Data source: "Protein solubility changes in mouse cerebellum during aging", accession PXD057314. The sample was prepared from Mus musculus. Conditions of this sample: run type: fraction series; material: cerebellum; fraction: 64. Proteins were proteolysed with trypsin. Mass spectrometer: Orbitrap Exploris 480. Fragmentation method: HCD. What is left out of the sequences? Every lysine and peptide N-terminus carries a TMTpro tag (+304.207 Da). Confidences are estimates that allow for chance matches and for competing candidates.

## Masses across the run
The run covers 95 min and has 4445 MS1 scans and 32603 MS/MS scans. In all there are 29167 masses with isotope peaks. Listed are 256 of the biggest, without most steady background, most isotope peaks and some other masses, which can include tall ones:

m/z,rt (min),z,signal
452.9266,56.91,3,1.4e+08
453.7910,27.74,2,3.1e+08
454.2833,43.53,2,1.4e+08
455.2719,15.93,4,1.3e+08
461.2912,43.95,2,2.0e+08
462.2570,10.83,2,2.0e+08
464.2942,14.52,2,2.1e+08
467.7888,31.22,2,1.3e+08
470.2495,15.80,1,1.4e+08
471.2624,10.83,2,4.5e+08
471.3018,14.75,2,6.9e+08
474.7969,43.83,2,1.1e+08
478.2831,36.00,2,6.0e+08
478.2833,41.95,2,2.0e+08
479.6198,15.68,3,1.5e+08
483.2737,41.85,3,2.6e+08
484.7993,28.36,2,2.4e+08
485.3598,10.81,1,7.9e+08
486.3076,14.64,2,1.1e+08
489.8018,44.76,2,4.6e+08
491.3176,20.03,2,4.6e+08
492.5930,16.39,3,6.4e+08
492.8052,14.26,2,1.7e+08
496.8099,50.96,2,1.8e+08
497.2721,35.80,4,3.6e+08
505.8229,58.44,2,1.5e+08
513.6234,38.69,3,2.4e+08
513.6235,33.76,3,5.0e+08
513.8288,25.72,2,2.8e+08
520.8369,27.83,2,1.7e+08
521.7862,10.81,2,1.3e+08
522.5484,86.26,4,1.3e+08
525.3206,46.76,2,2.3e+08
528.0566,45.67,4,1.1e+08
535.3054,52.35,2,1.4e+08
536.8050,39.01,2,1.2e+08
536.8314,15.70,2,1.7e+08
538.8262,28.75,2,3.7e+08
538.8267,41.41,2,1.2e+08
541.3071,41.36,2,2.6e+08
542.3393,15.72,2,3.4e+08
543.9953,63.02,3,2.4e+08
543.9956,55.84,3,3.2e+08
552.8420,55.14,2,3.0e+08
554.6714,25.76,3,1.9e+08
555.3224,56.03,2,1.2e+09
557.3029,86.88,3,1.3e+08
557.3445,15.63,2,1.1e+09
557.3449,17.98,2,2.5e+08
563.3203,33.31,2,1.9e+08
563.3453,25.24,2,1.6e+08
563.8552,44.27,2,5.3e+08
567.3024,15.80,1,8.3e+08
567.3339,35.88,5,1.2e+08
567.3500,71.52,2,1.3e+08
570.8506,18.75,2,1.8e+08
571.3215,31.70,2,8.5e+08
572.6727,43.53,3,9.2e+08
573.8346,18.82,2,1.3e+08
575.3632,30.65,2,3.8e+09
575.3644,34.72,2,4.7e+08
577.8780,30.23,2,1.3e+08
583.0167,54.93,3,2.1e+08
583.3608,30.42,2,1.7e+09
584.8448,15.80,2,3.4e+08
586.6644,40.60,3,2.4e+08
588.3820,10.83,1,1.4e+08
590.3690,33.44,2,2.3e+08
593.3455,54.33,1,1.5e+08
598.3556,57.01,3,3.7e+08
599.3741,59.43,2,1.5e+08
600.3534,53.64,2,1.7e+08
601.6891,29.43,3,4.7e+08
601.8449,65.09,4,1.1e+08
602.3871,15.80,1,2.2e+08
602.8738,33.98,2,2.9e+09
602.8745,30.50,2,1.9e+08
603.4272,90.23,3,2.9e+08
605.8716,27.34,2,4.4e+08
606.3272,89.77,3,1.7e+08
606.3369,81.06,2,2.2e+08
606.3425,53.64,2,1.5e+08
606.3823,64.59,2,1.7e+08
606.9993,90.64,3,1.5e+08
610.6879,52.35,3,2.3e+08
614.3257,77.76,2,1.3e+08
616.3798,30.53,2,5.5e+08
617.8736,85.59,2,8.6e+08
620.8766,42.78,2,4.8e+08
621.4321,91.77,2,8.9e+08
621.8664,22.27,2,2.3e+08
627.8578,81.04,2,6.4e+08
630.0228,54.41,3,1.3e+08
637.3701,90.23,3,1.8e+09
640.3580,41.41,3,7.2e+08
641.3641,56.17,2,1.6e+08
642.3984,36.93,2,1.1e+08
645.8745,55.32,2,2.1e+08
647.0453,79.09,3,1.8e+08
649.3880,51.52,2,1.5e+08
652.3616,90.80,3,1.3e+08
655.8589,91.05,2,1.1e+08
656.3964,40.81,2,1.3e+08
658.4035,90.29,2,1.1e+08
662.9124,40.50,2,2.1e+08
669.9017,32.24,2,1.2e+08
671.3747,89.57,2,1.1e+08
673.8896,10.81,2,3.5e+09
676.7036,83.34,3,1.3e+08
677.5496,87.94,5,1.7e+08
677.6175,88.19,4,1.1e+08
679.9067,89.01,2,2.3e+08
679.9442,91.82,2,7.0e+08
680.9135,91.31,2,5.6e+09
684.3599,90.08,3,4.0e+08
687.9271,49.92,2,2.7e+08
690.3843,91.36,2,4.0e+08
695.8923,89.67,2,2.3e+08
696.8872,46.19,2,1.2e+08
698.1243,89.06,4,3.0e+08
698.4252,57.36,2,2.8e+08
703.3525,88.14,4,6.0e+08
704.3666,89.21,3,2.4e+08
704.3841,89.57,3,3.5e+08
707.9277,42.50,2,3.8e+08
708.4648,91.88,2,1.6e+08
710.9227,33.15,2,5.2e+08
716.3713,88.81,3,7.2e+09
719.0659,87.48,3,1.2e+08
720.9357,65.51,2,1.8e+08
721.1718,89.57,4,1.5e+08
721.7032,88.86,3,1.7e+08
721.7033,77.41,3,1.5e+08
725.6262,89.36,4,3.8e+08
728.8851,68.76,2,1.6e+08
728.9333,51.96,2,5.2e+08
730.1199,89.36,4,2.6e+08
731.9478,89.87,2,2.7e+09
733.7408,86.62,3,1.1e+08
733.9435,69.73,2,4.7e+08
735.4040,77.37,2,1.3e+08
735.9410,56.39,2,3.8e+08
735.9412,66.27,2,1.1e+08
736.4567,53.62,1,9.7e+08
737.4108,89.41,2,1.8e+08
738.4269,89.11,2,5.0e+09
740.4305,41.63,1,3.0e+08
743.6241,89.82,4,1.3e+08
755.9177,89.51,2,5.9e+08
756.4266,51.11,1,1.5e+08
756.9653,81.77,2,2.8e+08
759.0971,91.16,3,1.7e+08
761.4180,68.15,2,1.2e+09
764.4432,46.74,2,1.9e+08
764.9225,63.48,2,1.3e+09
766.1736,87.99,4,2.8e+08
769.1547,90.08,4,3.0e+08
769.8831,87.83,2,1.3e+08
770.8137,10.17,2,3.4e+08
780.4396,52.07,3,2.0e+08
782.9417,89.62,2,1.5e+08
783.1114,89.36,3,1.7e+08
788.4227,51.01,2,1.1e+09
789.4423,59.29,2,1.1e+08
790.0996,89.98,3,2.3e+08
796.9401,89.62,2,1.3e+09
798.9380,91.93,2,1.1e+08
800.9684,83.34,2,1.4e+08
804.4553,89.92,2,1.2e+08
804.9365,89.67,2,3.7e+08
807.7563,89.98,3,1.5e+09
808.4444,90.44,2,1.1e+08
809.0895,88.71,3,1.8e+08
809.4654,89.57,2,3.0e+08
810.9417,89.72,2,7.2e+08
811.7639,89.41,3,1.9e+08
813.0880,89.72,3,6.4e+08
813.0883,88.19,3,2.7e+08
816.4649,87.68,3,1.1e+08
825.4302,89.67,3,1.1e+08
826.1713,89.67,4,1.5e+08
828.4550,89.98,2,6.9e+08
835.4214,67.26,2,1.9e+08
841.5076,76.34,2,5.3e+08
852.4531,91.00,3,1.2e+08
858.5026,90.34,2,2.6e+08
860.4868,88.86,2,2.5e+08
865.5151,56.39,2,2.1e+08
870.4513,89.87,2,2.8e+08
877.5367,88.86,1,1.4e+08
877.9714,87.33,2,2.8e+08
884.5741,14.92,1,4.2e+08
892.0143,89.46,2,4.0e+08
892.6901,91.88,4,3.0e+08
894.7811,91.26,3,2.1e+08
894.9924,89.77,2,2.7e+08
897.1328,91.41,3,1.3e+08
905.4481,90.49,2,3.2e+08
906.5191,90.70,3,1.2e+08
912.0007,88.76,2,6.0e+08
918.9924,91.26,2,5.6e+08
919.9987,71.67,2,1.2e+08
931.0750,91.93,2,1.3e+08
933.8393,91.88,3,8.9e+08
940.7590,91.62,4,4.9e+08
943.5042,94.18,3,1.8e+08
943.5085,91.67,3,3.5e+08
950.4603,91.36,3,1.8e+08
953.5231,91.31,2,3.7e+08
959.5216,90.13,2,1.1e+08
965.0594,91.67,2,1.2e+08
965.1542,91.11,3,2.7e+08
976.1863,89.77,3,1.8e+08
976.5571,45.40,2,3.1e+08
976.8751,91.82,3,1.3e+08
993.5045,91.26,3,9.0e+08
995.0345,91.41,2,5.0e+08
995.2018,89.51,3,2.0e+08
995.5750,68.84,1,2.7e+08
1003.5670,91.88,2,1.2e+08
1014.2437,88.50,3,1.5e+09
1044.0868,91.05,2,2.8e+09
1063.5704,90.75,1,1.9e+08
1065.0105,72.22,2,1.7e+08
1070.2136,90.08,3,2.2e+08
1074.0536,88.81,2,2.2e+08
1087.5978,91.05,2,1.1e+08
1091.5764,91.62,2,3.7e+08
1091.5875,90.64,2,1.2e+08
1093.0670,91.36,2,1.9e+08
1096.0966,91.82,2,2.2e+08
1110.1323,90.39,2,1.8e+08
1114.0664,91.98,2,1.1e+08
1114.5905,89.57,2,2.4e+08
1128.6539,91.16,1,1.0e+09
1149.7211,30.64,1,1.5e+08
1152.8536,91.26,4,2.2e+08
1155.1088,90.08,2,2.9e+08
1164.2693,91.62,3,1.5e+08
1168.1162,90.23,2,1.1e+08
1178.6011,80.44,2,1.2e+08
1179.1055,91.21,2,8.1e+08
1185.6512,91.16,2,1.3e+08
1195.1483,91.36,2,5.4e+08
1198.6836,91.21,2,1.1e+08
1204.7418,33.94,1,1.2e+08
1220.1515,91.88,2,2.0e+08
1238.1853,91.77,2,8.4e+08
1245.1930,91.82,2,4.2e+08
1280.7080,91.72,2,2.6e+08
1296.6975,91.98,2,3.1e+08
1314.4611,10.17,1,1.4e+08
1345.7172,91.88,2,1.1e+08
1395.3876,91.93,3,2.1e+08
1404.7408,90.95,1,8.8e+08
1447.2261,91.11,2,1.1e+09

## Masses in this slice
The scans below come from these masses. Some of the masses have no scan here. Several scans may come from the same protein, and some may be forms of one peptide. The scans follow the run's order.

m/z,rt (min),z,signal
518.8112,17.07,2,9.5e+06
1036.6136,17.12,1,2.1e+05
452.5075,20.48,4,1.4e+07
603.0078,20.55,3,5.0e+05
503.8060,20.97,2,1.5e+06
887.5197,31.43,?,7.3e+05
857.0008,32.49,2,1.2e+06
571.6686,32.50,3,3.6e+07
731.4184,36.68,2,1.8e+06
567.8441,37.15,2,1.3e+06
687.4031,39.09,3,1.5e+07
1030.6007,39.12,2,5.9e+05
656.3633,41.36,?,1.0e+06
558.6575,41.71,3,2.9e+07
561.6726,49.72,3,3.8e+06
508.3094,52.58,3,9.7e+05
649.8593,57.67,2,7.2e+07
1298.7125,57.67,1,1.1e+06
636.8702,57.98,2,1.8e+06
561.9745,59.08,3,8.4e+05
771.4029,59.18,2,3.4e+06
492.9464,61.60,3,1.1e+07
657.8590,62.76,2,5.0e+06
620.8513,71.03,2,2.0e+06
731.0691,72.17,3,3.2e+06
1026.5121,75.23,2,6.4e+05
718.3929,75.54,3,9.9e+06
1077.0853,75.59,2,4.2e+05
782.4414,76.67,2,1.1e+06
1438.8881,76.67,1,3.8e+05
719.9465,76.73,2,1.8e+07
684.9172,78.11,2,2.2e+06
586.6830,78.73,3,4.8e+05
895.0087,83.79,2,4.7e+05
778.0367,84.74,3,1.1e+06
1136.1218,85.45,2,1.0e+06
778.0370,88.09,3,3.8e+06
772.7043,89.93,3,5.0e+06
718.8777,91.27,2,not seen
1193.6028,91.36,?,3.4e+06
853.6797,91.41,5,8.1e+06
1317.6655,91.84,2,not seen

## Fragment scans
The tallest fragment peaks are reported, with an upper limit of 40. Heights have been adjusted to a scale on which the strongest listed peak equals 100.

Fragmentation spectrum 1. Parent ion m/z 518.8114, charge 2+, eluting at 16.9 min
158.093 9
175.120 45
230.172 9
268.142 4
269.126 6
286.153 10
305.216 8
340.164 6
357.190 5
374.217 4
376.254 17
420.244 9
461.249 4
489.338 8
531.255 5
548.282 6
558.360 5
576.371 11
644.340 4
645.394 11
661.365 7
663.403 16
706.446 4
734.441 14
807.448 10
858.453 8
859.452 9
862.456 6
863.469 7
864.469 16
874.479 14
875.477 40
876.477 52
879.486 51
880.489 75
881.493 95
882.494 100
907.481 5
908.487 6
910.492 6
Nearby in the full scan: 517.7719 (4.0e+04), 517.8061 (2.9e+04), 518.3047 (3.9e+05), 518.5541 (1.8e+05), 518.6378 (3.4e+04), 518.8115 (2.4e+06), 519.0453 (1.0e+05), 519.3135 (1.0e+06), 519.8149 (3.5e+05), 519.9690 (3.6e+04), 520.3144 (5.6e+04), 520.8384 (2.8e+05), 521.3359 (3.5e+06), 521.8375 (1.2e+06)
Best match: ALSSAQR [high]
Protein: GB1/RHD3-type G domain-containing protein (Atl2, Q8BYP9)
Fragment annotation: {"158.09": "y1-NH3", "175.12": "y1", "286.15": "y2-NH3", "305.22": "whole tag", "357.19": "y3-NH3", "374.22": "y3", "376.25": "b1", "461.25": "y4", "489.34": "b2", "531.26": "y5-NH3", "548.28": "y5", "558.36": "b3-H2O", "576.37": "b3", "644.34": "y6-NH3", "645.39": "b4-H2O", "661.37": "y6", "663.40": "b4", "706.45": "a5", "734.44": "b5"}

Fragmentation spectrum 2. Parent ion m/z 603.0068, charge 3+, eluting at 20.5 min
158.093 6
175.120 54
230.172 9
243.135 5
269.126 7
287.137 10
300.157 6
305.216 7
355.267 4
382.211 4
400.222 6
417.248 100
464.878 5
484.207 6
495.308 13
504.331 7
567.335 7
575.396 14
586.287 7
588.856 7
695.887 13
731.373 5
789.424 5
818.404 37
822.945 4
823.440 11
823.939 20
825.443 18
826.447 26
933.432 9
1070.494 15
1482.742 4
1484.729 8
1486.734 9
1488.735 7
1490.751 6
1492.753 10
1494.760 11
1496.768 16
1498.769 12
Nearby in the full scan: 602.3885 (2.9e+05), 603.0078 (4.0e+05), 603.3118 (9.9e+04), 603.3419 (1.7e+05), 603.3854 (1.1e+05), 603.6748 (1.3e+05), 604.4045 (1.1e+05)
Best match: KHDSGAADLER [high]
Protein: Huntingtin-interacting protein K (Hypk, Q9CR41)
Fragment annotation: {"158.09": "y1-NH3", "175.12": "y1", "243.14": "internal LE", "287.14": "y2-NH3", "300.16": "internal ADL", "305.22": "whole tag", "400.22": "y3-NH3", "417.25": "y3", "495.31": "b3++", "567.34": "b5++", "586.29": "y5-NH3", "695.89": "b8++", "731.37": "y7", "818.40": "y8", "933.43": "y9", "1070.49": "y10"}

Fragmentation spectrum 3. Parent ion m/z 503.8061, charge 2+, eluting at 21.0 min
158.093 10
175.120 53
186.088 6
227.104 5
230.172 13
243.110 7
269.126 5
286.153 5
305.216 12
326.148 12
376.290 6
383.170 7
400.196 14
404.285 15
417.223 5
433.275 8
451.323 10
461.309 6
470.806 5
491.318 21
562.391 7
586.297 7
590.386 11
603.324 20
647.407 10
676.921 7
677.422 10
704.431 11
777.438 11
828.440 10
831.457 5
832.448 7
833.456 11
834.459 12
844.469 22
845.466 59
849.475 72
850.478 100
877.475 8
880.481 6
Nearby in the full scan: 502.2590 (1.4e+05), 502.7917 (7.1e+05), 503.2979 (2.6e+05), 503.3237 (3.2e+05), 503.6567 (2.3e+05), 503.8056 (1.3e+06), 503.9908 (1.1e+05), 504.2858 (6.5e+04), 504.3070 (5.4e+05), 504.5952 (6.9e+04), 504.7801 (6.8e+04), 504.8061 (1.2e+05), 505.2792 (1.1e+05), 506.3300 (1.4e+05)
Best match: VSVGGQR [high]
Protein: Complement factor B (Cfb, P04186)
Fragment annotation: {"158.09": "y1-NH3", "175.12": "y1", "243.11": "internal GGQ", "286.15": "y2-NH3", "305.22": "whole tag", "376.29": "a1", "400.20": "y4-NH3", "404.29": "b1", "417.22": "y4", "491.32": "b2", "562.39": "a3", "586.30": "y6-NH3", "590.39": "b3", "603.32": "y6", "647.41": "b4", "704.43": "b5"}

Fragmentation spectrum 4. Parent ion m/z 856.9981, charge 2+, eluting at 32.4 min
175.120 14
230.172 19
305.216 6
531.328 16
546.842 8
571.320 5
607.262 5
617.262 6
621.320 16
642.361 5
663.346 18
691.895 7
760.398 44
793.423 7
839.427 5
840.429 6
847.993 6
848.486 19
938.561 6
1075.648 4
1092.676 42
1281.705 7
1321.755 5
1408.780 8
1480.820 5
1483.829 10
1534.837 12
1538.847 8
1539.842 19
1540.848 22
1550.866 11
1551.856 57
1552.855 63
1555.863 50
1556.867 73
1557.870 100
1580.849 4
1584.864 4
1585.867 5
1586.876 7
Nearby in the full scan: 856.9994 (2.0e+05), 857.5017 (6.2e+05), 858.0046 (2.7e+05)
Best match: SNDKETVVGR [high]
Protein: Cation-dependent mannose-6-phosphate receptor (M6pr, P24668)
Fragment annotation: {"175.12": "y1", "305.22": "whole tag", "531.33": "y5", "546.84": "y7++", "621.32": "b3", "642.36": "b6++", "691.90": "b7++", "847.99": "prec-H2O++", "848.49": "prec-NH3++", "1075.65": "y7-NH3", "1092.68": "y7", "1321.76": "y9"}

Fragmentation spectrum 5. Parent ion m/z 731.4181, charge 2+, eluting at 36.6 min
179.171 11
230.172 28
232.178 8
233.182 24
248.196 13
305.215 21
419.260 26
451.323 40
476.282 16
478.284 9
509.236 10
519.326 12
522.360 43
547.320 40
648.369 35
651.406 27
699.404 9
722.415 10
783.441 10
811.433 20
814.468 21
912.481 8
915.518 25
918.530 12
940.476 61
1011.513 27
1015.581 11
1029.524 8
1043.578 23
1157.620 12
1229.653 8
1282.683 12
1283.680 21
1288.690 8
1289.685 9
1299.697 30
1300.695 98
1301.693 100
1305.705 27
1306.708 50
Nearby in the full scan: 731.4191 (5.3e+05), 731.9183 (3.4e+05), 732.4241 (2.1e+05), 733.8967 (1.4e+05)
Best match: NGATYEAK [high]
Protein: Serine protease HTRA1 (Htra1, Q9R118)
Fragment annotation: {"305.22": "whole tag", "419.26": "b1", "451.32": "y1", "476.28": "b2", "519.33": "a3", "522.36": "y2", "547.32": "b3", "648.37": "b4", "651.41": "y3", "722.42": "prec-H2O++", "783.44": "a5", "811.43": "b5", "814.47": "y4", "912.48": "a6", "915.52": "y5", "940.48": "b6", "1011.51": "b7", "1043.58": "y7"}

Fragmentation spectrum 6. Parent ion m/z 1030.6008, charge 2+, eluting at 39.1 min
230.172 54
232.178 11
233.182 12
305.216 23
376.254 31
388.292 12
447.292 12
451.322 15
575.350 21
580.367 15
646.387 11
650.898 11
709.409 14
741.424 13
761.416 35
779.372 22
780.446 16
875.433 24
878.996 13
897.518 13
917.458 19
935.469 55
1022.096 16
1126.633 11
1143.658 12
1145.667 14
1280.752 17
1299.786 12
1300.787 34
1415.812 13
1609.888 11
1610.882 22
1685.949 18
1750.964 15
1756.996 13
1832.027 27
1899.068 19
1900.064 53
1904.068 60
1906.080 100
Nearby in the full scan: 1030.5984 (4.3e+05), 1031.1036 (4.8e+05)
Best match: AAQADSKAEEK [high]
Protein: RalBP1-associated Eps domain-containing protein 1 (Reps1, O54916)
Fragment annotation: {"305.22": "whole tag", "376.25": "b1", "447.29": "b2", "451.32": "y1", "575.35": "b3", "580.37": "y2", "646.39": "b4", "709.41": "y3", "761.42": "b5", "780.45": "y4", "1022.10": "prec-NH3++", "1280.75": "b7", "1299.79": "y6", "1609.89": "b10"}

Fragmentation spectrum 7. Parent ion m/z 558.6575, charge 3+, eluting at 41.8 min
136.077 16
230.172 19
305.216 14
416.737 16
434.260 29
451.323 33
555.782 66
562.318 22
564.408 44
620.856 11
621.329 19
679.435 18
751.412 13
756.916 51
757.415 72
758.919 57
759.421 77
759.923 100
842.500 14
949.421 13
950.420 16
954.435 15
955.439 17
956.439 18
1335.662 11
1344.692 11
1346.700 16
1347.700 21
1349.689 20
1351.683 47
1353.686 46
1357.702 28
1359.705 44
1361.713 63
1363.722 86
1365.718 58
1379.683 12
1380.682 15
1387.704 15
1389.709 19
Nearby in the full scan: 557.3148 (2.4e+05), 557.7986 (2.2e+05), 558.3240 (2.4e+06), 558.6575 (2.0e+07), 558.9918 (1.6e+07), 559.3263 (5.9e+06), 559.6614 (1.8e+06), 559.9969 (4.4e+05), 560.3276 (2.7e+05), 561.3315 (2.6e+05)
Best match: EQNRYDLK [high]
Protein: Isoform 1 of Gamma-adducin (Add3, Q9QYB5-2) (or a close relative)
Fragment annotation: {"136.08": "immonium Y", "305.22": "whole tag", "416.74": "b4++", "434.26": "b1", "451.32": "y1", "555.78": "b6++", "562.32": "b2", "564.41": "y2", "620.86": "y7++", "679.44": "y3", "842.50": "y4"}

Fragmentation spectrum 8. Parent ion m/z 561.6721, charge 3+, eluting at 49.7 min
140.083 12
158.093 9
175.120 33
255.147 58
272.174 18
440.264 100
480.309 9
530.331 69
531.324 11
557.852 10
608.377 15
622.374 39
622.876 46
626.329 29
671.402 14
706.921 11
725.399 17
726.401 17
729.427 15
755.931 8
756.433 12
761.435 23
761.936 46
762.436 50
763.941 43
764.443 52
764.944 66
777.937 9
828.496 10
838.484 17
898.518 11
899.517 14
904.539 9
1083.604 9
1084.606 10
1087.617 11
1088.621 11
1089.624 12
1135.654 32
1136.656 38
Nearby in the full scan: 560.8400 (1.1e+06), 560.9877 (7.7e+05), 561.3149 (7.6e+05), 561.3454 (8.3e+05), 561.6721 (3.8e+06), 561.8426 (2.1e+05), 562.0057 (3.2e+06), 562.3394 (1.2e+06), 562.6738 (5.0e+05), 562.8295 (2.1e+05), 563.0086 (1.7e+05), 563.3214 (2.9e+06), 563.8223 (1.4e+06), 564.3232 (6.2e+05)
Best match: SRPTVLVGEPAPR [high]
Protein: Zinc finger and SCAN domain-containing protein 26 (Zscan26, Q5RJ54)
Fragment annotation: {"158.09": "y1-NH3", "175.12": "y1", "255.15": "y2-NH3", "272.17": "y2", "440.26": "y4", "531.32": "b2-NH3", "557.85": "b8++", "622.37": "b9++", "622.88": "b9++ iso1", "626.33": "y6", "725.40": "y7", "729.43": "b4-NH3", "828.50": "b5-NH3", "838.48": "y8", "1135.65": "y11", "1136.66": "y11 iso1"}

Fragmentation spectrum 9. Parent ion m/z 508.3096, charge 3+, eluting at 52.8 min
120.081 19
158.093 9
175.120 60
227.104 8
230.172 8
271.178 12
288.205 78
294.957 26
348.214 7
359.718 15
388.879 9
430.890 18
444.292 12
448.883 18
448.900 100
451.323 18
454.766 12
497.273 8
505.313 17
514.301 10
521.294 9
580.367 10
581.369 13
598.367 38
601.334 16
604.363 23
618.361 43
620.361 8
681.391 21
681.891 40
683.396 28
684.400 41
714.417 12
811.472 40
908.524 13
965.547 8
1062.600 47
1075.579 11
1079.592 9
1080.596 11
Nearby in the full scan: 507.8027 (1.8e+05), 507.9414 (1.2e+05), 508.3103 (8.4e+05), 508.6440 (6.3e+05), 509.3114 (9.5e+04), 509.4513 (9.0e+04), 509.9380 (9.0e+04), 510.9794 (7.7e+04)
Best match: RPGPPLSPEIR [high]
Protein: Chromosome alignment-maintaining phosphoprotein 1 (Champ1, Q8K327)
Fragment annotation: {"158.09": "y1-NH3", "175.12": "y1", "227.10": "internal PE", "271.18": "y2-NH3", "288.21": "y2", "348.21": "b4-NH3++", "454.77": "y8++", "497.27": "y4-NH3", "505.31": "b7++", "514.30": "y4", "598.37": "b3-NH3", "601.33": "y5", "618.36": "b9++", "714.42": "y6", "811.47": "y7", "908.52": "y8", "965.55": "y9", "1062.60": "y10"}

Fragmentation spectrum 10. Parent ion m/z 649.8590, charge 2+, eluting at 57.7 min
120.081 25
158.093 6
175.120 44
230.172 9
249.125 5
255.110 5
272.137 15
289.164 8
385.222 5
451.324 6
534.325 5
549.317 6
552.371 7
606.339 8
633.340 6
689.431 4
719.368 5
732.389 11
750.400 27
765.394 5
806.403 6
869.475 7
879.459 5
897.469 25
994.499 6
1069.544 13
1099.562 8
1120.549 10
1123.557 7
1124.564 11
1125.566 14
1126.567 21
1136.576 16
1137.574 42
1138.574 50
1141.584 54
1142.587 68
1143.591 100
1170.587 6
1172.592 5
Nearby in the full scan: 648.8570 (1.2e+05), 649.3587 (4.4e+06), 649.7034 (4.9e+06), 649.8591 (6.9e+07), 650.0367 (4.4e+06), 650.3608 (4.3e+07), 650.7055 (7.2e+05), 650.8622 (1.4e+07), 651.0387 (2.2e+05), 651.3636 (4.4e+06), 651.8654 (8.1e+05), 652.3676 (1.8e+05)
Best match: GTADTFLNR [high]
Protein: Phosphatidylserine lipase ABHD16A (Abhd16a, Q9Z1Q2)
Fragment annotation: {"120.08": "immonium F", "158.09": "y1-NH3", "175.12": "y1", "272.14": "y2-NH3", "289.16": "y2", "385.22": "y3-NH3", "534.33": "b3", "549.32": "y4", "633.34": "y5-NH3", "732.39": "b5-H2O", "750.40": "b5", "765.39": "y6", "869.48": "a6", "879.46": "b6-H2O", "897.47": "b6"}

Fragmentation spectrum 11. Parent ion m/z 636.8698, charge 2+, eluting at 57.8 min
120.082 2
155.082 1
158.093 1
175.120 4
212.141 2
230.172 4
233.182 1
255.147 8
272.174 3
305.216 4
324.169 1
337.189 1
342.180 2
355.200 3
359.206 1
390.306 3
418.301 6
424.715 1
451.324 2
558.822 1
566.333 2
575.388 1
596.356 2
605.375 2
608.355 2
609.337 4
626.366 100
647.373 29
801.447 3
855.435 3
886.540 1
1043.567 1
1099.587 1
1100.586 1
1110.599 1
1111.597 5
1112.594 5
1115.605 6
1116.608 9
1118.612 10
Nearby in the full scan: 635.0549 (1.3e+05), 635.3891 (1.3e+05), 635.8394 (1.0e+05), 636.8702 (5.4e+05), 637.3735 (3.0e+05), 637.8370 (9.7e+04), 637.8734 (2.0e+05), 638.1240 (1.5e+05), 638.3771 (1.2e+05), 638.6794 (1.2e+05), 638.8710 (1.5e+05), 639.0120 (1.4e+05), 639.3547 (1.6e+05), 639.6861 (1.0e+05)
Best match: IGGDPGLSPR [high]
Protein: 6-phosphofructo-2-kinase/fructose-2,6-bisphosphatase 4 (Pfkfb4, Q6DTY7)
Fragment annotation: {"155.08": "internal PG", "158.09": "y1-NH3", "175.12": "y1", "255.15": "y2-NH3", "272.17": "y2", "305.22": "whole tag", "342.18": "y3-NH3", "355.20": "internal PGLS", "359.21": "y3", "390.31": "a1", "418.30": "b1", "608.36": "y6-H2O", "609.34": "y6-NH3", "626.37": "y6", "647.37": "b4", "801.45": "b6", "855.44": "y9"}

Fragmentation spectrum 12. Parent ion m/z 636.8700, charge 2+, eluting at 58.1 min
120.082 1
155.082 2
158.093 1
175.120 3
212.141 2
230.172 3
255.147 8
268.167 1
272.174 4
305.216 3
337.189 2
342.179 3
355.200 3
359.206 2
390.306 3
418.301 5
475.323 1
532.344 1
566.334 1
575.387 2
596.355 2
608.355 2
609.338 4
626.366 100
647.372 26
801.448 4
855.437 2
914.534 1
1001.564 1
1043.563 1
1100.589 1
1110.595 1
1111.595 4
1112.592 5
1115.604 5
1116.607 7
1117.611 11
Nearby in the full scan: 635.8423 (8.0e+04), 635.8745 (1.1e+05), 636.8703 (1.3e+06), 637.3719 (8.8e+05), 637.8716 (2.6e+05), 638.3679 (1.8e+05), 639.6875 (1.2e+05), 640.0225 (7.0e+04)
Same precursor as scan 11 and at about the same time. Shared peaks include scan 11's b1, b4, b6, y1, y2, y3, y6 and y9.
Best match: IGGDPGLSPR [high]
Protein: 6-phosphofructo-2-kinase/fructose-2,6-bisphosphatase 4 (Pfkfb4, Q6DTY7)
Fragment annotation: {"155.08": "internal PG", "158.09": "y1-NH3", "175.12": "y1", "255.15": "y2-NH3", "268.17": "internal PGL", "272.17": "y2", "305.22": "whole tag", "342.18": "y3-NH3", "355.20": "internal PGLS", "359.21": "y3", "390.31": "a1", "418.30": "b1", "475.32": "b2", "532.34": "b3", "608.36": "y6-H2O", "609.34": "y6-NH3", "626.37": "y6", "647.37": "b4", "801.45": "b6", "855.44": "y9", "914.53": "b7", "1001.56": "b8"}

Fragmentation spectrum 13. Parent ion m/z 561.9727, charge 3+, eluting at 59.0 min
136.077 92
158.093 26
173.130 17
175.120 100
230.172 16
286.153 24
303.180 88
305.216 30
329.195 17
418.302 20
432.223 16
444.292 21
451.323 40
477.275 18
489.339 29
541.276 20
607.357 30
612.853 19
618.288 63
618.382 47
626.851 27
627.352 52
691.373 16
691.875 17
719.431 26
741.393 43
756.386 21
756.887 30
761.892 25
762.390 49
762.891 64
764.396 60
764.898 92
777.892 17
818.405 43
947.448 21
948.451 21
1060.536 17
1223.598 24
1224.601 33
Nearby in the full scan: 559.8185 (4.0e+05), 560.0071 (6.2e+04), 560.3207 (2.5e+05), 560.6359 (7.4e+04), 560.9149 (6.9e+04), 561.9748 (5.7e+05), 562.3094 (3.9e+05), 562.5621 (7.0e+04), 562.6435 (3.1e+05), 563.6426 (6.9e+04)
Best match: RYLESLGEEQR [high]
Protein: Nucleobindin-1 (Nucb1, Q02819)
Fragment annotation: {"136.08": "immonium Y", "158.09": "y1-NH3", "175.12": "y1", "286.15": "y2-NH3", "303.18": "y2", "305.22": "whole tag", "432.22": "y3", "477.28": "b5++", "607.36": "b2-NH3", "618.29": "y5", "626.85": "b8++", "691.37": "b9++", "691.88": "b9++ iso1", "818.41": "y7", "947.45": "y8", "948.45": "y8 iso1", "1060.54": "y9", "1223.60": "y10", "1224.60": "y10 iso1"}

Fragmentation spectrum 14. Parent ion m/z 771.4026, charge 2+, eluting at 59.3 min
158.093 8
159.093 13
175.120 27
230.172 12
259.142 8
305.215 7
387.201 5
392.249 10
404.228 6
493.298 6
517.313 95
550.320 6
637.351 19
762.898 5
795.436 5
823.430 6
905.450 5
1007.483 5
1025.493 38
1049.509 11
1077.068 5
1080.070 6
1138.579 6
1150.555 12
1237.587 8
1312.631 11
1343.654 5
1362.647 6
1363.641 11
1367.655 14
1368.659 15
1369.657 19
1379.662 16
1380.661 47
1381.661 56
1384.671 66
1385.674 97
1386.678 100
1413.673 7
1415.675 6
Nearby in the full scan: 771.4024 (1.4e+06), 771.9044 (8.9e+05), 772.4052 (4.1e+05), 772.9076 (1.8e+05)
Best match: STGSWSDLQTR [high]
Protein: Complement factor B (Cfb, P04186)
Fragment annotation: {"158.09": "y1-NH3", "159.09": "immonium W", "175.12": "y1", "259.14": "y2-NH3", "305.22": "whole tag", "387.20": "y3-NH3", "392.25": "b1", "404.23": "y3", "493.30": "b2", "517.31": "y4", "550.32": "b3", "637.35": "b4", "795.44": "a5", "823.43": "b5", "905.45": "y7", "1007.48": "b7-H2O", "1025.49": "b7", "1049.51": "y9", "1138.58": "b8", "1150.56": "y10"}

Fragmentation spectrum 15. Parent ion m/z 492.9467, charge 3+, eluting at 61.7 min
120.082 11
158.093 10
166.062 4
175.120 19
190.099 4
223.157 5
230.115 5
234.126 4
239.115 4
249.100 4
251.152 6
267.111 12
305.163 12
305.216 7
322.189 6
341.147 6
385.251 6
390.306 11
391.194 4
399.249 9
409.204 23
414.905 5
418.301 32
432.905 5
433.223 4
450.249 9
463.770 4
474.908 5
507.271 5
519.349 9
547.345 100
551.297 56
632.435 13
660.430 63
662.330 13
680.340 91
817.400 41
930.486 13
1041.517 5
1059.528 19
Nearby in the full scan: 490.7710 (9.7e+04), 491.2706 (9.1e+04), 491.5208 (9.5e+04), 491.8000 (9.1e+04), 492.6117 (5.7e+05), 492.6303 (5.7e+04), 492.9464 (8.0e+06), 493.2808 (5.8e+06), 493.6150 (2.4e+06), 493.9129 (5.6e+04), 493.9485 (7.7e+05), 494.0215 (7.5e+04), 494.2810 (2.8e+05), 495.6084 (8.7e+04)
Best match: IELHETQFR [high]
Protein: Calcipressin-2 (Rcan2, Q9JHG2)
Fragment annotation: {"120.08": "immonium F", "158.09": "y1-NH3", "175.12": "y1", "223.16": "internal LH-CO", "230.12": "internal TQ", "239.12": "internal HE-CO", "249.10": "internal HE-H2O", "251.15": "internal LH", "267.11": "internal HE", "305.16": "y2-NH3", "305.22": "whole tag", "322.19": "y2", "390.31": "a1", "399.25": "b4++", "409.20": "y6++", "418.30": "b1", "433.22": "y3-NH3", "450.25": "y3", "463.77": "b5++", "519.35": "a2", "547.35": "b2", "551.30": "y4", "632.44": "a3", "660.43": "b3", "662.33": "y5-H2O", "680.34": "y5", "817.40": "y6", "930.49": "y7", "1041.52": "y8-H2O", "1059.53": "y8"}

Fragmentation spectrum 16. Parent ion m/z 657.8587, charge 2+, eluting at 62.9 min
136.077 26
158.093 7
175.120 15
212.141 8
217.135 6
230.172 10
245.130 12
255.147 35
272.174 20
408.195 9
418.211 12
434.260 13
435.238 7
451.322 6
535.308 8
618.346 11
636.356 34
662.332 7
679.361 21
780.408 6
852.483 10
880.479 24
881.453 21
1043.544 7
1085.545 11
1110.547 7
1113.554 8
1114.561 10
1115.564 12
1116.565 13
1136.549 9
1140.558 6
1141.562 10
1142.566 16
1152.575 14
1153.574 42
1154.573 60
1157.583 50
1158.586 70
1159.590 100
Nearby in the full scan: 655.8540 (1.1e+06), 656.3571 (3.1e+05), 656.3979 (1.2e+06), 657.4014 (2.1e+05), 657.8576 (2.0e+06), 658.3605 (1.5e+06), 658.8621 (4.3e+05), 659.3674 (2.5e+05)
Best match: ETTPFYPR [high]
Protein: GDP-mannose 4,6 dehydratase (Gmds, Q8K0C9)
Fragment annotation: {"136.08": "immonium Y", "158.09": "y1-NH3", "175.12": "y1", "255.15": "y2-NH3", "272.17": "y2", "408.20": "internal PFY", "418.21": "y3-NH3", "434.26": "b1", "435.24": "y3", "535.31": "b2", "618.35": "b3-H2O", "636.36": "b3", "662.33": "y5-NH3", "679.36": "y5", "780.41": "y6", "852.48": "a5", "880.48": "b5", "881.45": "y7", "1043.54": "b6"}

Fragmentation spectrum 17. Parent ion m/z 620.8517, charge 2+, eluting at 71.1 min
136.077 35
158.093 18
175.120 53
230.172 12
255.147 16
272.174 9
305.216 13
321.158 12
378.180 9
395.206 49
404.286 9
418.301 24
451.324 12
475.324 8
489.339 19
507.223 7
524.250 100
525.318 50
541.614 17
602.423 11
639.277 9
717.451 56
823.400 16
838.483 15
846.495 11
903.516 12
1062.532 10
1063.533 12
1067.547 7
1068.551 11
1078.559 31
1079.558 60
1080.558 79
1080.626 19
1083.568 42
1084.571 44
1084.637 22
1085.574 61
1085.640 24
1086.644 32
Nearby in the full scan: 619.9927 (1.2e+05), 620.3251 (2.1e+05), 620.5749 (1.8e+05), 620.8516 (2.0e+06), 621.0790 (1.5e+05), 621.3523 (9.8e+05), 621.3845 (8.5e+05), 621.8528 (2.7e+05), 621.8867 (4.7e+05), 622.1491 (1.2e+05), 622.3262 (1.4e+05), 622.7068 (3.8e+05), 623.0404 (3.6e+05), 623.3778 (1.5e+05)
Best match: LALDEGYR [high]
Protein: Myelin transcription factor 1 (Myt1, Q8CFC2)
Fragment annotation: {"136.08": "immonium Y", "158.09": "y1-NH3", "175.12": "y1", "305.22": "whole tag", "321.16": "y2-NH3", "378.18": "y3-NH3", "395.21": "y3", "418.30": "b1", "489.34": "b2", "507.22": "y4-NH3", "524.25": "y4", "602.42": "b3", "639.28": "y5", "717.45": "b4", "823.40": "y7", "846.50": "b5", "903.52": "b6"}

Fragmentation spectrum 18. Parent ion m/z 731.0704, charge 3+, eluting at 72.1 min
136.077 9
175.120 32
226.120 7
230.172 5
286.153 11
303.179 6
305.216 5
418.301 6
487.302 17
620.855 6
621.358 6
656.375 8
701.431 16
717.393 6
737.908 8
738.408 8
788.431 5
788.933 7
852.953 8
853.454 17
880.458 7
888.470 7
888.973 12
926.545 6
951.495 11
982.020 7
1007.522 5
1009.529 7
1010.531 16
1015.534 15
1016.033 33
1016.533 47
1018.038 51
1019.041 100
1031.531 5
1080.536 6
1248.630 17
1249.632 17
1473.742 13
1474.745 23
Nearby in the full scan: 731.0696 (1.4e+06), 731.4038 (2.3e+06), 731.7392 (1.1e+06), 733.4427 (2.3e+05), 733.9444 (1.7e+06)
Best match: LGSRPQPAEAYTEAIQR [high]
Protein: E3 ubiquitin-protein ligase HECTD3 (Hectd3, Q3U487)
Fragment annotation: {"136.08": "immonium Y", "175.12": "y1", "286.15": "y2-NH3", "303.18": "y2", "305.22": "whole tag", "418.30": "b1", "487.30": "y4", "620.86": "b9++", "621.36": "b9++ iso1", "656.38": "b10++", "701.43": "b4-NH3", "717.39": "y6", "737.91": "b11++", "738.41": "b11++ iso1", "788.43": "b12++", "788.93": "b12++ iso1", "852.95": "b13++", "880.46": "y7", "888.47": "b14++", "888.97": "b14++ iso1", "926.55": "b6-NH3", "951.50": "y8", "1080.54": "y9", "1248.63": "y11", "1249.63": "y11 iso1", "1473.74": "y13", "1474.75": "y13 iso1"}

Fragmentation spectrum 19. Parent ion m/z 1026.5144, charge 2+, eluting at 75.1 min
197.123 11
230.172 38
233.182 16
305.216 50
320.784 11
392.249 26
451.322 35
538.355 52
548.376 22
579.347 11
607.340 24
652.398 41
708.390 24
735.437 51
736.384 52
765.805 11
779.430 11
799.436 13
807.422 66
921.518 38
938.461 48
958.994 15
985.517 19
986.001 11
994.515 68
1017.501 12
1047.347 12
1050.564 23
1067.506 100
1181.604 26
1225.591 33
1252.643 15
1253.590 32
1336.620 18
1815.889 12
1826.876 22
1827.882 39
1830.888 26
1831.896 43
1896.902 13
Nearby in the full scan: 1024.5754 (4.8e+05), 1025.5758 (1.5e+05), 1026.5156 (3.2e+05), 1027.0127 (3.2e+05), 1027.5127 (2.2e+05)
Best match: STNEAMEWM(ox)NSK [high]
Protein: Heat shock 70 kDa protein 4 (Hspa4, Q61316)
Fragment annotation: {"305.22": "whole tag", "392.25": "b1", "451.32": "y1", "538.36": "y2", "579.35": "a3", "607.34": "b3", "652.40": "y3", "708.39": "a4", "735.44": "y4-CH4SO", "736.38": "b4", "779.43": "a5", "799.44": "y4", "807.42": "b5", "921.52": "y5-CH4SO", "938.46": "b6", "985.52": "y5", "994.52": "prec-CH4SO++", "1017.50": "prec-H2O++", "1050.56": "y6-CH4SO", "1067.51": "b7", "1181.60": "y7-CH4SO", "1225.59": "a8", "1252.64": "y8-CH4SO", "1253.59": "b8", "1336.62": "b9-CH4SO"}

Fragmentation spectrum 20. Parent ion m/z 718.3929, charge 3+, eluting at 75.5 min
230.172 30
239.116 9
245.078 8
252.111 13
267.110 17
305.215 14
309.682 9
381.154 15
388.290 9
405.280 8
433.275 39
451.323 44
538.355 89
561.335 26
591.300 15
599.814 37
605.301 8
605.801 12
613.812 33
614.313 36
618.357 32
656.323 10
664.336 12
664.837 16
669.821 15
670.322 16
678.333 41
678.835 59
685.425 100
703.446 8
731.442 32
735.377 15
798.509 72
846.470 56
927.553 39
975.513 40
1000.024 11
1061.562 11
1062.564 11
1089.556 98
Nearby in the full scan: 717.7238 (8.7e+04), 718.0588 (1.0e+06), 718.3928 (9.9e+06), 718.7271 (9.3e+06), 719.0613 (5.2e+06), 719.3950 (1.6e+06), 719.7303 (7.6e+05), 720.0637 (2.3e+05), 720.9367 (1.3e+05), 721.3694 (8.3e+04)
Best match: QQGLDENHELFSK [high]
Protein: Isoform 1 of Gamma-adducin (Add3, Q9QYB5-2) (or a close relative)
Fragment annotation: {"239.12": "internal HE-CO", "245.08": "internal DE", "252.11": "internal NH", "267.11": "internal HE", "305.22": "whole tag", "381.15": "internal ENH", "405.28": "a1", "433.28": "b1", "451.32": "y1", "538.36": "y2", "561.34": "b2", "605.30": "b8-NH3++", "605.80": "b8-NH3++ iso1", "613.81": "b8++", "614.31": "b8++ iso1", "618.36": "b3", "669.82": "b9-NH3++", "670.32": "b9-NH3++ iso1", "678.33": "b9++", "678.84": "b9++ iso1", "685.43": "y3", "703.45": "a4", "731.44": "b4", "798.51": "y4", "846.47": "b5", "927.55": "y5", "975.51": "b6", "1061.56": "a7", "1062.56": "a7 iso1", "1089.56": "b7"}

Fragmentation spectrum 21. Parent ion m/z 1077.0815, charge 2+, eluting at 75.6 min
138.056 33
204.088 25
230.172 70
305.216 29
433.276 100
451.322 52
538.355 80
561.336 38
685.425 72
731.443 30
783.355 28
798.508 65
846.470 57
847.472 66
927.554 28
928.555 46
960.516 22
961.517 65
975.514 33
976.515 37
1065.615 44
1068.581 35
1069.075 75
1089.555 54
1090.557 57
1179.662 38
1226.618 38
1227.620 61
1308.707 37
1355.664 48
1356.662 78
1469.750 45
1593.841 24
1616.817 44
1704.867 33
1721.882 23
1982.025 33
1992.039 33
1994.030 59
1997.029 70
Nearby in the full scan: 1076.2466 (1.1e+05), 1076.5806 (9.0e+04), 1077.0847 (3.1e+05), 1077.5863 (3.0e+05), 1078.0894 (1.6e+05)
The same neutral mass as scan 20, at another charge and at about the same time. The peaks in common include that scan's b5, b6, b7, y1, y2, y3, y4 and y5.
Best match: QQGLDENHELFSK [high]
Protein: Isoform 1 of Gamma-adducin (Add3, Q9QYB5-2) (or a close relative)
Fragment annotation: {"305.22": "whole tag", "433.28": "b1", "451.32": "y1", "538.36": "y2", "561.34": "b2", "685.43": "y3", "731.44": "b4", "798.51": "y4", "846.47": "b5", "927.55": "y5", "975.51": "b6", "976.52": "b6 iso1", "1068.58": "prec-NH3++", "1069.08": "prec-NH3++ iso1", "1089.56": "b7", "1090.56": "b7 iso1", "1226.62": "b8", "1355.66": "b9", "1356.66": "b9 iso1"}

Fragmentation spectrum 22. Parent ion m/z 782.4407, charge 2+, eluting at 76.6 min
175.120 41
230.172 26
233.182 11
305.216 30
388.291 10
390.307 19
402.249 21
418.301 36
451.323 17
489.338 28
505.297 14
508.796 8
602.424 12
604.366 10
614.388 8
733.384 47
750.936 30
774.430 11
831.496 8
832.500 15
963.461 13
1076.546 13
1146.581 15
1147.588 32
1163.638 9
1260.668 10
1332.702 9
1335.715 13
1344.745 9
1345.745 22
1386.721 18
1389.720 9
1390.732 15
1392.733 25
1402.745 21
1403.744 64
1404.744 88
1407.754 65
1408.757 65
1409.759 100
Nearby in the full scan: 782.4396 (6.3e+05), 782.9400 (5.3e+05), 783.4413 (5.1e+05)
Best match: IALNDTTEINR [high]
Protein: Voltage-dependent L-type calcium channel subunit alpha-1C (Cacna1c, Q01815)
Fragment annotation: {"175.12": "y1", "305.22": "whole tag", "390.31": "a1", "402.25": "y3", "418.30": "b1", "489.34": "b2", "602.42": "b3", "733.38": "y6", "831.50": "b5", "1146.58": "y10"}

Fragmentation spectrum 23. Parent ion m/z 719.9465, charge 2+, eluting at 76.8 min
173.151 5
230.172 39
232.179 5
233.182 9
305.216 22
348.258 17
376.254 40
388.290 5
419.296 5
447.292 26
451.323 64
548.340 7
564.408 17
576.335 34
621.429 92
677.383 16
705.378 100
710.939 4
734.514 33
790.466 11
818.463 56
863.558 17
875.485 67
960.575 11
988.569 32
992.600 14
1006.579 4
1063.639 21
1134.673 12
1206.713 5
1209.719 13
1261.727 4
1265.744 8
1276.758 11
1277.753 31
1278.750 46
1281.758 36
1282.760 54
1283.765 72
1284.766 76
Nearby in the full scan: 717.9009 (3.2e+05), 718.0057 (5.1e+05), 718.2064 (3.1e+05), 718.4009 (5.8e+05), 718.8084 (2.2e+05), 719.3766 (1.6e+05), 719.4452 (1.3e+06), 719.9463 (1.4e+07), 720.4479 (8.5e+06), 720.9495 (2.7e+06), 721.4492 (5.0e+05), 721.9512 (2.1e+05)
Best match: AAEEIGIK [high]
Protein: C-1-tetrahydrofolate synthase, cytoplasmic (Mthfd1, Q922D8)
Fragment annotation: {"305.22": "whole tag", "348.26": "a1", "376.25": "b1", "419.30": "a2", "447.29": "b2", "451.32": "y1", "548.34": "a3", "564.41": "y2", "576.34": "b3", "621.43": "y3", "677.38": "a4", "705.38": "b4", "710.94": "prec-H2O++", "734.51": "y4", "790.47": "a5", "818.46": "b5", "863.56": "y5", "875.49": "b6", "960.58": "a7", "988.57": "b7", "992.60": "y6", "1063.64": "y7"}

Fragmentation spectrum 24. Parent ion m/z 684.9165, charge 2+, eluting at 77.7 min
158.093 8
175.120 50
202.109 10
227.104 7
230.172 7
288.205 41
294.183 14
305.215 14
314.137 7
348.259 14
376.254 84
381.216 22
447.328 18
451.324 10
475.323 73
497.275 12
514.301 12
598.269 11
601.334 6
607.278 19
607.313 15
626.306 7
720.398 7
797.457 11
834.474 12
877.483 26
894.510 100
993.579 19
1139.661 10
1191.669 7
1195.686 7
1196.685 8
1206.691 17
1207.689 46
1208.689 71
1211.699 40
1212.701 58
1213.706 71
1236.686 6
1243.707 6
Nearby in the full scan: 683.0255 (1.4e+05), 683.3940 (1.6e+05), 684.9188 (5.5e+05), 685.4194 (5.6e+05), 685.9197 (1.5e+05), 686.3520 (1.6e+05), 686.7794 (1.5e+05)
Best match: AVPPVSPELR [high]
Protein: Chromosome alignment-maintaining phosphoprotein 1 (Champ1, Q8K327)
Fragment annotation: {"158.09": "y1-NH3", "175.12": "y1", "227.10": "internal PE", "288.21": "y2", "294.18": "internal VPP", "305.22": "whole tag", "314.14": "internal SPE", "348.26": "a1", "376.25": "b1", "381.22": "internal PPVS", "447.33": "a2", "475.32": "b2", "497.28": "y4-NH3", "514.30": "y4", "601.33": "y5", "607.31": "internal PPVSPE", "797.46": "y7", "877.48": "y8-NH3", "894.51": "y8", "993.58": "y9"}

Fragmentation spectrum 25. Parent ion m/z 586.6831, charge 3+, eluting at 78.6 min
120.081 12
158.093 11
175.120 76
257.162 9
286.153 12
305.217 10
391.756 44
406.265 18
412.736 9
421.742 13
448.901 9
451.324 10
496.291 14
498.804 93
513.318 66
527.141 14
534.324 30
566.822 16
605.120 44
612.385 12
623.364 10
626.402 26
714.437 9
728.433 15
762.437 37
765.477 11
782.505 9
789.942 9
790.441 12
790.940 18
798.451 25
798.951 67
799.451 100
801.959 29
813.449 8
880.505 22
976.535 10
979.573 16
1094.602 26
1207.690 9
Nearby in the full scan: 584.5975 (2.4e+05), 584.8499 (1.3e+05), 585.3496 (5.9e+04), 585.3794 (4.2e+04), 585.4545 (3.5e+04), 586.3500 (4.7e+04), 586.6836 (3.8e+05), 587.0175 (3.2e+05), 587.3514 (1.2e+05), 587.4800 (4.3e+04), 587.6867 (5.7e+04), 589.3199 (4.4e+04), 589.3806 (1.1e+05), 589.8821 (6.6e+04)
Best match: TQIDVDRIPLQR [high]
Protein: Lysine-specific demethylase 4C (Kdm4c, Q8VCD7)
Fragment annotation: {"158.09": "y1-NH3", "175.12": "y1", "257.16": "y4++", "286.15": "y2-NH3", "305.22": "whole tag", "391.76": "y6++", "406.27": "b1", "496.29": "y4-NH3", "498.80": "y8++", "513.32": "y4", "534.32": "b2", "566.82": "b7++", "623.36": "b8++", "626.40": "y5", "728.43": "b10++", "762.44": "b4", "765.48": "y6-NH3", "782.51": "y6", "880.51": "y7-NH3", "976.54": "b6", "979.57": "y8-NH3", "1094.60": "y9-NH3", "1207.69": "y10-NH3"}

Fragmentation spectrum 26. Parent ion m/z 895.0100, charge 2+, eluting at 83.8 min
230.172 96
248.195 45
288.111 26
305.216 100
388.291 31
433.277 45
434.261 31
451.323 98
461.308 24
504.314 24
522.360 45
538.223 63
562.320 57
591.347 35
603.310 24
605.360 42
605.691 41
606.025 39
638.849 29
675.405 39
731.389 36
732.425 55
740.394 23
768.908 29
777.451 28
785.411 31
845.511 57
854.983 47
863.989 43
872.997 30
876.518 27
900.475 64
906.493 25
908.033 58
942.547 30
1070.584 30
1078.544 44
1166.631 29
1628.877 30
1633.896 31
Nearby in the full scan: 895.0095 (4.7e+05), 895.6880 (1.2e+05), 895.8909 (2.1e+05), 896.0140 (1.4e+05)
Best match: QATATEGDIFK [high]
Protein: SMC5-SMC6 complex localization factor protein 2 (Slf2, Q6P9P0)
Fragment annotation: {"305.22": "whole tag", "433.28": "b1", "451.32": "y1", "504.31": "b2", "605.36": "b3", "777.45": "b5", "906.49": "b6", "1078.54": "b8"}

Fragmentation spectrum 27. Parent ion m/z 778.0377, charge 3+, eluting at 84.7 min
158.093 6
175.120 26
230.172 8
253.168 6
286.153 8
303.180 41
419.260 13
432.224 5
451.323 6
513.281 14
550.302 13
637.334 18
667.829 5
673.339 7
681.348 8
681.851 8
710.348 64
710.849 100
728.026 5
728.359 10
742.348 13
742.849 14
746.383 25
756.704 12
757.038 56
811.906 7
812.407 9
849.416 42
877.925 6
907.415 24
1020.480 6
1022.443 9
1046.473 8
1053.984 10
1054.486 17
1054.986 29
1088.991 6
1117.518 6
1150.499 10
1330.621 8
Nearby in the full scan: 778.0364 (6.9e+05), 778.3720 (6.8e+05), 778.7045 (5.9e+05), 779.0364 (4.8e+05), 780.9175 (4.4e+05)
Best match: NMSPDLRQDFNM(ox)MEQR [medium]; or NMSPDLRQDFNMM(ox)EQR [very low]
Protein: Isoform 1 of Gamma-adducin (Add3, Q9QYB5-2) (or a close relative)
Fragment annotation (top candidate): {"158.09": "y1-NH3", "175.12": "y1", "286.15": "y2-NH3", "303.18": "y2", "419.26": "b1", "432.22": "y3", "513.28": "internal DLRQ", "550.30": "b2", "637.33": "b3", "681.35": "b9++", "681.85": "b9++ iso1", "710.35": "y11-CH4SO++", "710.85": "y11-CH4SO++ iso1", "742.35": "y11++", "742.85": "y11++ iso1", "756.70": "prec-CH4SO+++", "811.91": "b11++", "812.41": "b11++ iso1", "849.42": "b5", "907.42": "y7-CH4SO", "1022.44": "y8-CH4SO", "1150.50": "y9-CH4SO"}

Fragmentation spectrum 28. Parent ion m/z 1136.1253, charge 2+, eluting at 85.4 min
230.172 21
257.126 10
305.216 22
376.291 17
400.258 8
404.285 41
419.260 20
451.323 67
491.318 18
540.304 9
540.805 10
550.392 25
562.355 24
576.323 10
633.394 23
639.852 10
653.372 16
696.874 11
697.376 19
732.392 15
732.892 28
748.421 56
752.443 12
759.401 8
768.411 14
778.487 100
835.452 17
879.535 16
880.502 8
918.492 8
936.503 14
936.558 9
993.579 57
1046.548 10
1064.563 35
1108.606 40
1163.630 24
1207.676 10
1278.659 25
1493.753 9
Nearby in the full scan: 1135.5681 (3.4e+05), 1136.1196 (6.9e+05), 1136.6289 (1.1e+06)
Best match: VSAADSTQVDGGTPMVK [fairly high]
Protein: Band 4.1-like protein 1 (Epb41l1, Q9Z2H5)
Fragment annotation: {"305.22": "whole tag", "376.29": "a1", "404.29": "b1", "451.32": "y1", "491.32": "b2", "550.39": "y2", "562.36": "b3", "633.39": "b4", "748.42": "b5", "778.49": "y4", "835.45": "b6", "879.54": "y5", "918.49": "b7-H2O", "936.50": "b7", "936.56": "y6", "993.58": "y7", "1046.55": "b8-H2O", "1064.56": "b8", "1108.61": "y8", "1163.63": "b9", "1207.68": "y9", "1278.66": "b10", "1493.75": "b13"}

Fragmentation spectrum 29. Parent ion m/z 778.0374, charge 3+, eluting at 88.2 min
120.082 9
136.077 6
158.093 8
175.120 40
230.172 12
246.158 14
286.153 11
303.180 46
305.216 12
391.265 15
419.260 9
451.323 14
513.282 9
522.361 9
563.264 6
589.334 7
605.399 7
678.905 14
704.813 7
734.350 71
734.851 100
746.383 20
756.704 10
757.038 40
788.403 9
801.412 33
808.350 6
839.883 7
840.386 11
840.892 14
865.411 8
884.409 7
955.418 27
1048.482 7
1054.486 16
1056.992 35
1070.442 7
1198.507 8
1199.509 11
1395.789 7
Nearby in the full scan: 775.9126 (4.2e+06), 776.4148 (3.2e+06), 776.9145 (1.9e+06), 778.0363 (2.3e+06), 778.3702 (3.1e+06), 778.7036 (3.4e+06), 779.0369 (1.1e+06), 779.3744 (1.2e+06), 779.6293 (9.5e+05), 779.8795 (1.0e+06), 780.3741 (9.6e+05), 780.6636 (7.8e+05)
Best match: NM(ox)SPDLRQDFNMMEQR [high]
Protein: Isoform 1 of Gamma-adducin (Add3, Q9QYB5-2) (or a close relative)
Fragment annotation: {"120.08": "immonium F", "158.09": "y1-NH3", "175.12": "y1", "286.15": "y2-NH3", "303.18": "y2", "305.22": "whole tag", "391.27": "a1", "419.26": "b1", "513.28": "internal DLRQ", "563.26": "y4", "589.33": "b3-CH4SO", "734.35": "y11++", "734.85": "y11++ iso1", "756.70": "prec-CH4SO+++", "801.41": "b5-CH4SO", "808.35": "y6", "840.39": "y13++", "840.89": "y13++ iso1", "865.41": "b5", "955.42": "y7", "1070.44": "y8", "1198.51": "y9", "1199.51": "y9 iso1"}

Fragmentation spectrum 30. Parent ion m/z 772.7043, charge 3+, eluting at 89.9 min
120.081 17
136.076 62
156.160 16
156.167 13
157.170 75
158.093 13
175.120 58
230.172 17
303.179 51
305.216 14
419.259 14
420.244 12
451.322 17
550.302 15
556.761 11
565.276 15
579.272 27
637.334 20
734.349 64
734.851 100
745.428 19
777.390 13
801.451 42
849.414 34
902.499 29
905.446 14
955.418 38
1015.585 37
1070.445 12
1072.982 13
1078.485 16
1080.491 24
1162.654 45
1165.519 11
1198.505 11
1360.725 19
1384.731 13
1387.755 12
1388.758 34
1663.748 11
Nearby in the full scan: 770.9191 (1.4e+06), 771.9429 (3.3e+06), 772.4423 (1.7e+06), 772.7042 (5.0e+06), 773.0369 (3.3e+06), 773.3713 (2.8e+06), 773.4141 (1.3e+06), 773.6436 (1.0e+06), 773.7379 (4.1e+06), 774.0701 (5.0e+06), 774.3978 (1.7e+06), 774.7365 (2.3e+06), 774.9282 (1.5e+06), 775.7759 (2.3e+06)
Relative to scan 29, the neutral mass is about 16.00 Da lighter. Recurring here: scan 29's b1, y1, y2, y7, y8, y9 and y11++. Shifted by that mass: that scan's b5 to 849.41.
Best match: NMSPDLRQDFNMMEQR [high]
Protein: Isoform 1 of Gamma-adducin (Add3, Q9QYB5-2) (or a close relative)
Fragment annotation: {"120.08": "immonium F", "158.09": "y1-NH3", "175.12": "y1", "303.18": "y2", "305.22": "whole tag", "419.26": "b1", "550.30": "b2", "637.33": "b3", "734.35": "y11++", "734.85": "y11++ iso1", "849.41": "b5", "955.42": "y7", "1070.45": "y8", "1198.51": "y9"}

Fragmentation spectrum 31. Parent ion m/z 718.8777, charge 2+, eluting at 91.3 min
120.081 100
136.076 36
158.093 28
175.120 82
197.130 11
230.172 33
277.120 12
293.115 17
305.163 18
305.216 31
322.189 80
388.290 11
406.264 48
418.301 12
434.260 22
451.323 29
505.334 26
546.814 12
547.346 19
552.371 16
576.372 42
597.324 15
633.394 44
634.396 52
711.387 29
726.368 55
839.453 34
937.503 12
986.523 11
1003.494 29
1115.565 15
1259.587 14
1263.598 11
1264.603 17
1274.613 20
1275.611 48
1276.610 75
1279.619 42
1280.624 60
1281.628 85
Best match: EYELFEFR [high]
Protein: Vacuolar protein sorting-associated protein 45 (Vps45, P97390)
Fragment annotation: {"120.08": "immonium F", "136.08": "immonium Y", "158.09": "y1-NH3", "175.12": "y1", "277.12": "internal FE", "293.12": "internal YE", "305.16": "y2-NH3", "305.22": "whole tag", "322.19": "y2", "406.26": "a1", "434.26": "b1", "597.32": "b2", "711.39": "y5", "726.37": "b3", "839.45": "b4", "986.52": "b5", "1003.49": "y7", "1115.57": "b6"}

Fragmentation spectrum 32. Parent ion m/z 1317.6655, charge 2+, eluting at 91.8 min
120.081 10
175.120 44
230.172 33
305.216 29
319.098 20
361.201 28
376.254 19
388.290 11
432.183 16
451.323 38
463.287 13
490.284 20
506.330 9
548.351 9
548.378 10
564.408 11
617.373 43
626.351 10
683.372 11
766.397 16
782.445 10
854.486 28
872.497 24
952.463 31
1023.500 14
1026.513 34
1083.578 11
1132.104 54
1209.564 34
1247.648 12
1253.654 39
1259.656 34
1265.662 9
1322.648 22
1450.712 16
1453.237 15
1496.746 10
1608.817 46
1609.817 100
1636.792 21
Best match: ASYGVEDPEYAVTQLAQTTMR [fairly high]
Protein: Stomatin-like protein 2, mitochondrial (Stoml2, Q99JB2)
Fragment annotation: {"175.12": "y1", "305.22": "whole tag", "376.25": "b1", "463.29": "b2", "626.35": "b3", "683.37": "b4", "782.45": "b5", "1026.51": "b7", "1608.82": "y14"}

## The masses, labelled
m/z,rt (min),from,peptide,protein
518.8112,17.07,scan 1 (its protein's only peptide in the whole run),ALSSAQR,Atl2 (rests on one peptide)
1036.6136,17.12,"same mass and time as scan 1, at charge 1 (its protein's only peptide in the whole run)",ALSSAQR,Atl2 (rests on one peptide)
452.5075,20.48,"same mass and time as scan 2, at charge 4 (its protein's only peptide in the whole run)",KHDSGAADLER,Hypk (rests on one peptide)
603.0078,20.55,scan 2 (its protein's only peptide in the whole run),KHDSGAADLER,Hypk (rests on one peptide)
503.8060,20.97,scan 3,VSVGGQR,Cfb
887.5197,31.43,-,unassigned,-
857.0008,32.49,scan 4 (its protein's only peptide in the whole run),SNDKETVVGR,M6pr (rests on one peptide)
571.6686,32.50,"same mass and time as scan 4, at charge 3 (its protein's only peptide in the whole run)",SNDKETVVGR,M6pr (rests on one peptide)
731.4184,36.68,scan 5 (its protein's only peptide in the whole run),NGATYEAK,Htra1 (rests on one peptide)
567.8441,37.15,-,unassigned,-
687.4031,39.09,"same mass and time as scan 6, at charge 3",AAQADSKAEEK,Reps1
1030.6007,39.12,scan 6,AAQADSKAEEK,Reps1
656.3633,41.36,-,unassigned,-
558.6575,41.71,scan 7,EQNRYDLK,Add3 (or a close relative)
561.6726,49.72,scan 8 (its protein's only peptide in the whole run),SRPTVLVGEPAPR,Zscan26 (rests on one peptide)
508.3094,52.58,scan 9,RPGPPLSPEIR,Champ1
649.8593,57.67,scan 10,GTADTFLNR,Abhd16a
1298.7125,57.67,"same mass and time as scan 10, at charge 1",GTADTFLNR,Abhd16a
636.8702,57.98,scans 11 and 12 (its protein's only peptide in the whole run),IGGDPGLSPR,Pfkfb4 (rests on one peptide)
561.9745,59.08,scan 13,RYLESLGEEQR,Nucb1
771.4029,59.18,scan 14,STGSWSDLQTR,Cfb
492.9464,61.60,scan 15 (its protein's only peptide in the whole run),IELHETQFR,Rcan2 (rests on one peptide)
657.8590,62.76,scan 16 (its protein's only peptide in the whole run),ETTPFYPR,Gmds (rests on one peptide)
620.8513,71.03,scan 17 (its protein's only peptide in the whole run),LALDEGYR,Myt1 (rests on one peptide)
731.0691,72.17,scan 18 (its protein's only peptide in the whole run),LGSRPQPAEAYTEAIQR,Hectd3 (rests on one peptide)
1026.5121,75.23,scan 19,STNEAMEWM(ox)NSK,Hspa4
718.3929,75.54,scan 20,QQGLDENHELFSK,Add3 (or a close relative)
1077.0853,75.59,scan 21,QQGLDENHELFSK,Add3 (or a close relative)
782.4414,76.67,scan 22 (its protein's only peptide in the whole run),IALNDTTEINR,Cacna1c (rests on one peptide)
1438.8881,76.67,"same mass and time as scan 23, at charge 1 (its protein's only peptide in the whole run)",AAEEIGIK,Mthfd1 (rests on one peptide)
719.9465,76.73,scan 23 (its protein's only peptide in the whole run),AAEEIGIK,Mthfd1 (rests on one peptide)
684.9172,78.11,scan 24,AVPPVSPELR,Champ1
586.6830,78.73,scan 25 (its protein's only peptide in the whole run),TQIDVDRIPLQR,Kdm4c (rests on one peptide)
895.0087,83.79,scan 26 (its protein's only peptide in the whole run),QATATEGDIFK,Slf2 (rests on one peptide)
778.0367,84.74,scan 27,NMSPDLRQDFNM(ox)MEQR (site uncertain),Add3 (or a close relative)
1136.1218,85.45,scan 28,VSAADSTQVDGGTPMVK,Epb41l1
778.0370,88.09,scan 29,NM(ox)SPDLRQDFNMMEQR,Add3 (or a close relative)
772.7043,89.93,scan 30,NMSPDLRQDFNMMEQR,Add3 (or a close relative)
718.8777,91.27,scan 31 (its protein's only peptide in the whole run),EYELFEFR,Vps45 (rests on one peptide)
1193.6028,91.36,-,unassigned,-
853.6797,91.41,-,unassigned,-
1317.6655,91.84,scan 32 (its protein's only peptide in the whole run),ASYGVEDPEYAVTQLAQTTMR,Stoml2 (rests on one peptide)

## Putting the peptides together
- Scans 3 and 14: 2 peptides of Complement factor B (Cfb, P04186). These scans cover residues 75-85 and 536-542 of its 761 residues.
- Scans 7, 20, 21, 27, 29 and 30: 3 peptides of Isoform 1 of Gamma-adducin (Add3, Q9QYB5-2). These scans cover residues 40-55, 510-517 and 573-585 of its 674 residues. Each could also come from a close relative.
- Scans 9 and 24: 2 peptides of Chromosome alignment-maintaining phosphoprotein 1 (Champ1, Q8K327). These scans cover residues 400-420 of its 802 residues.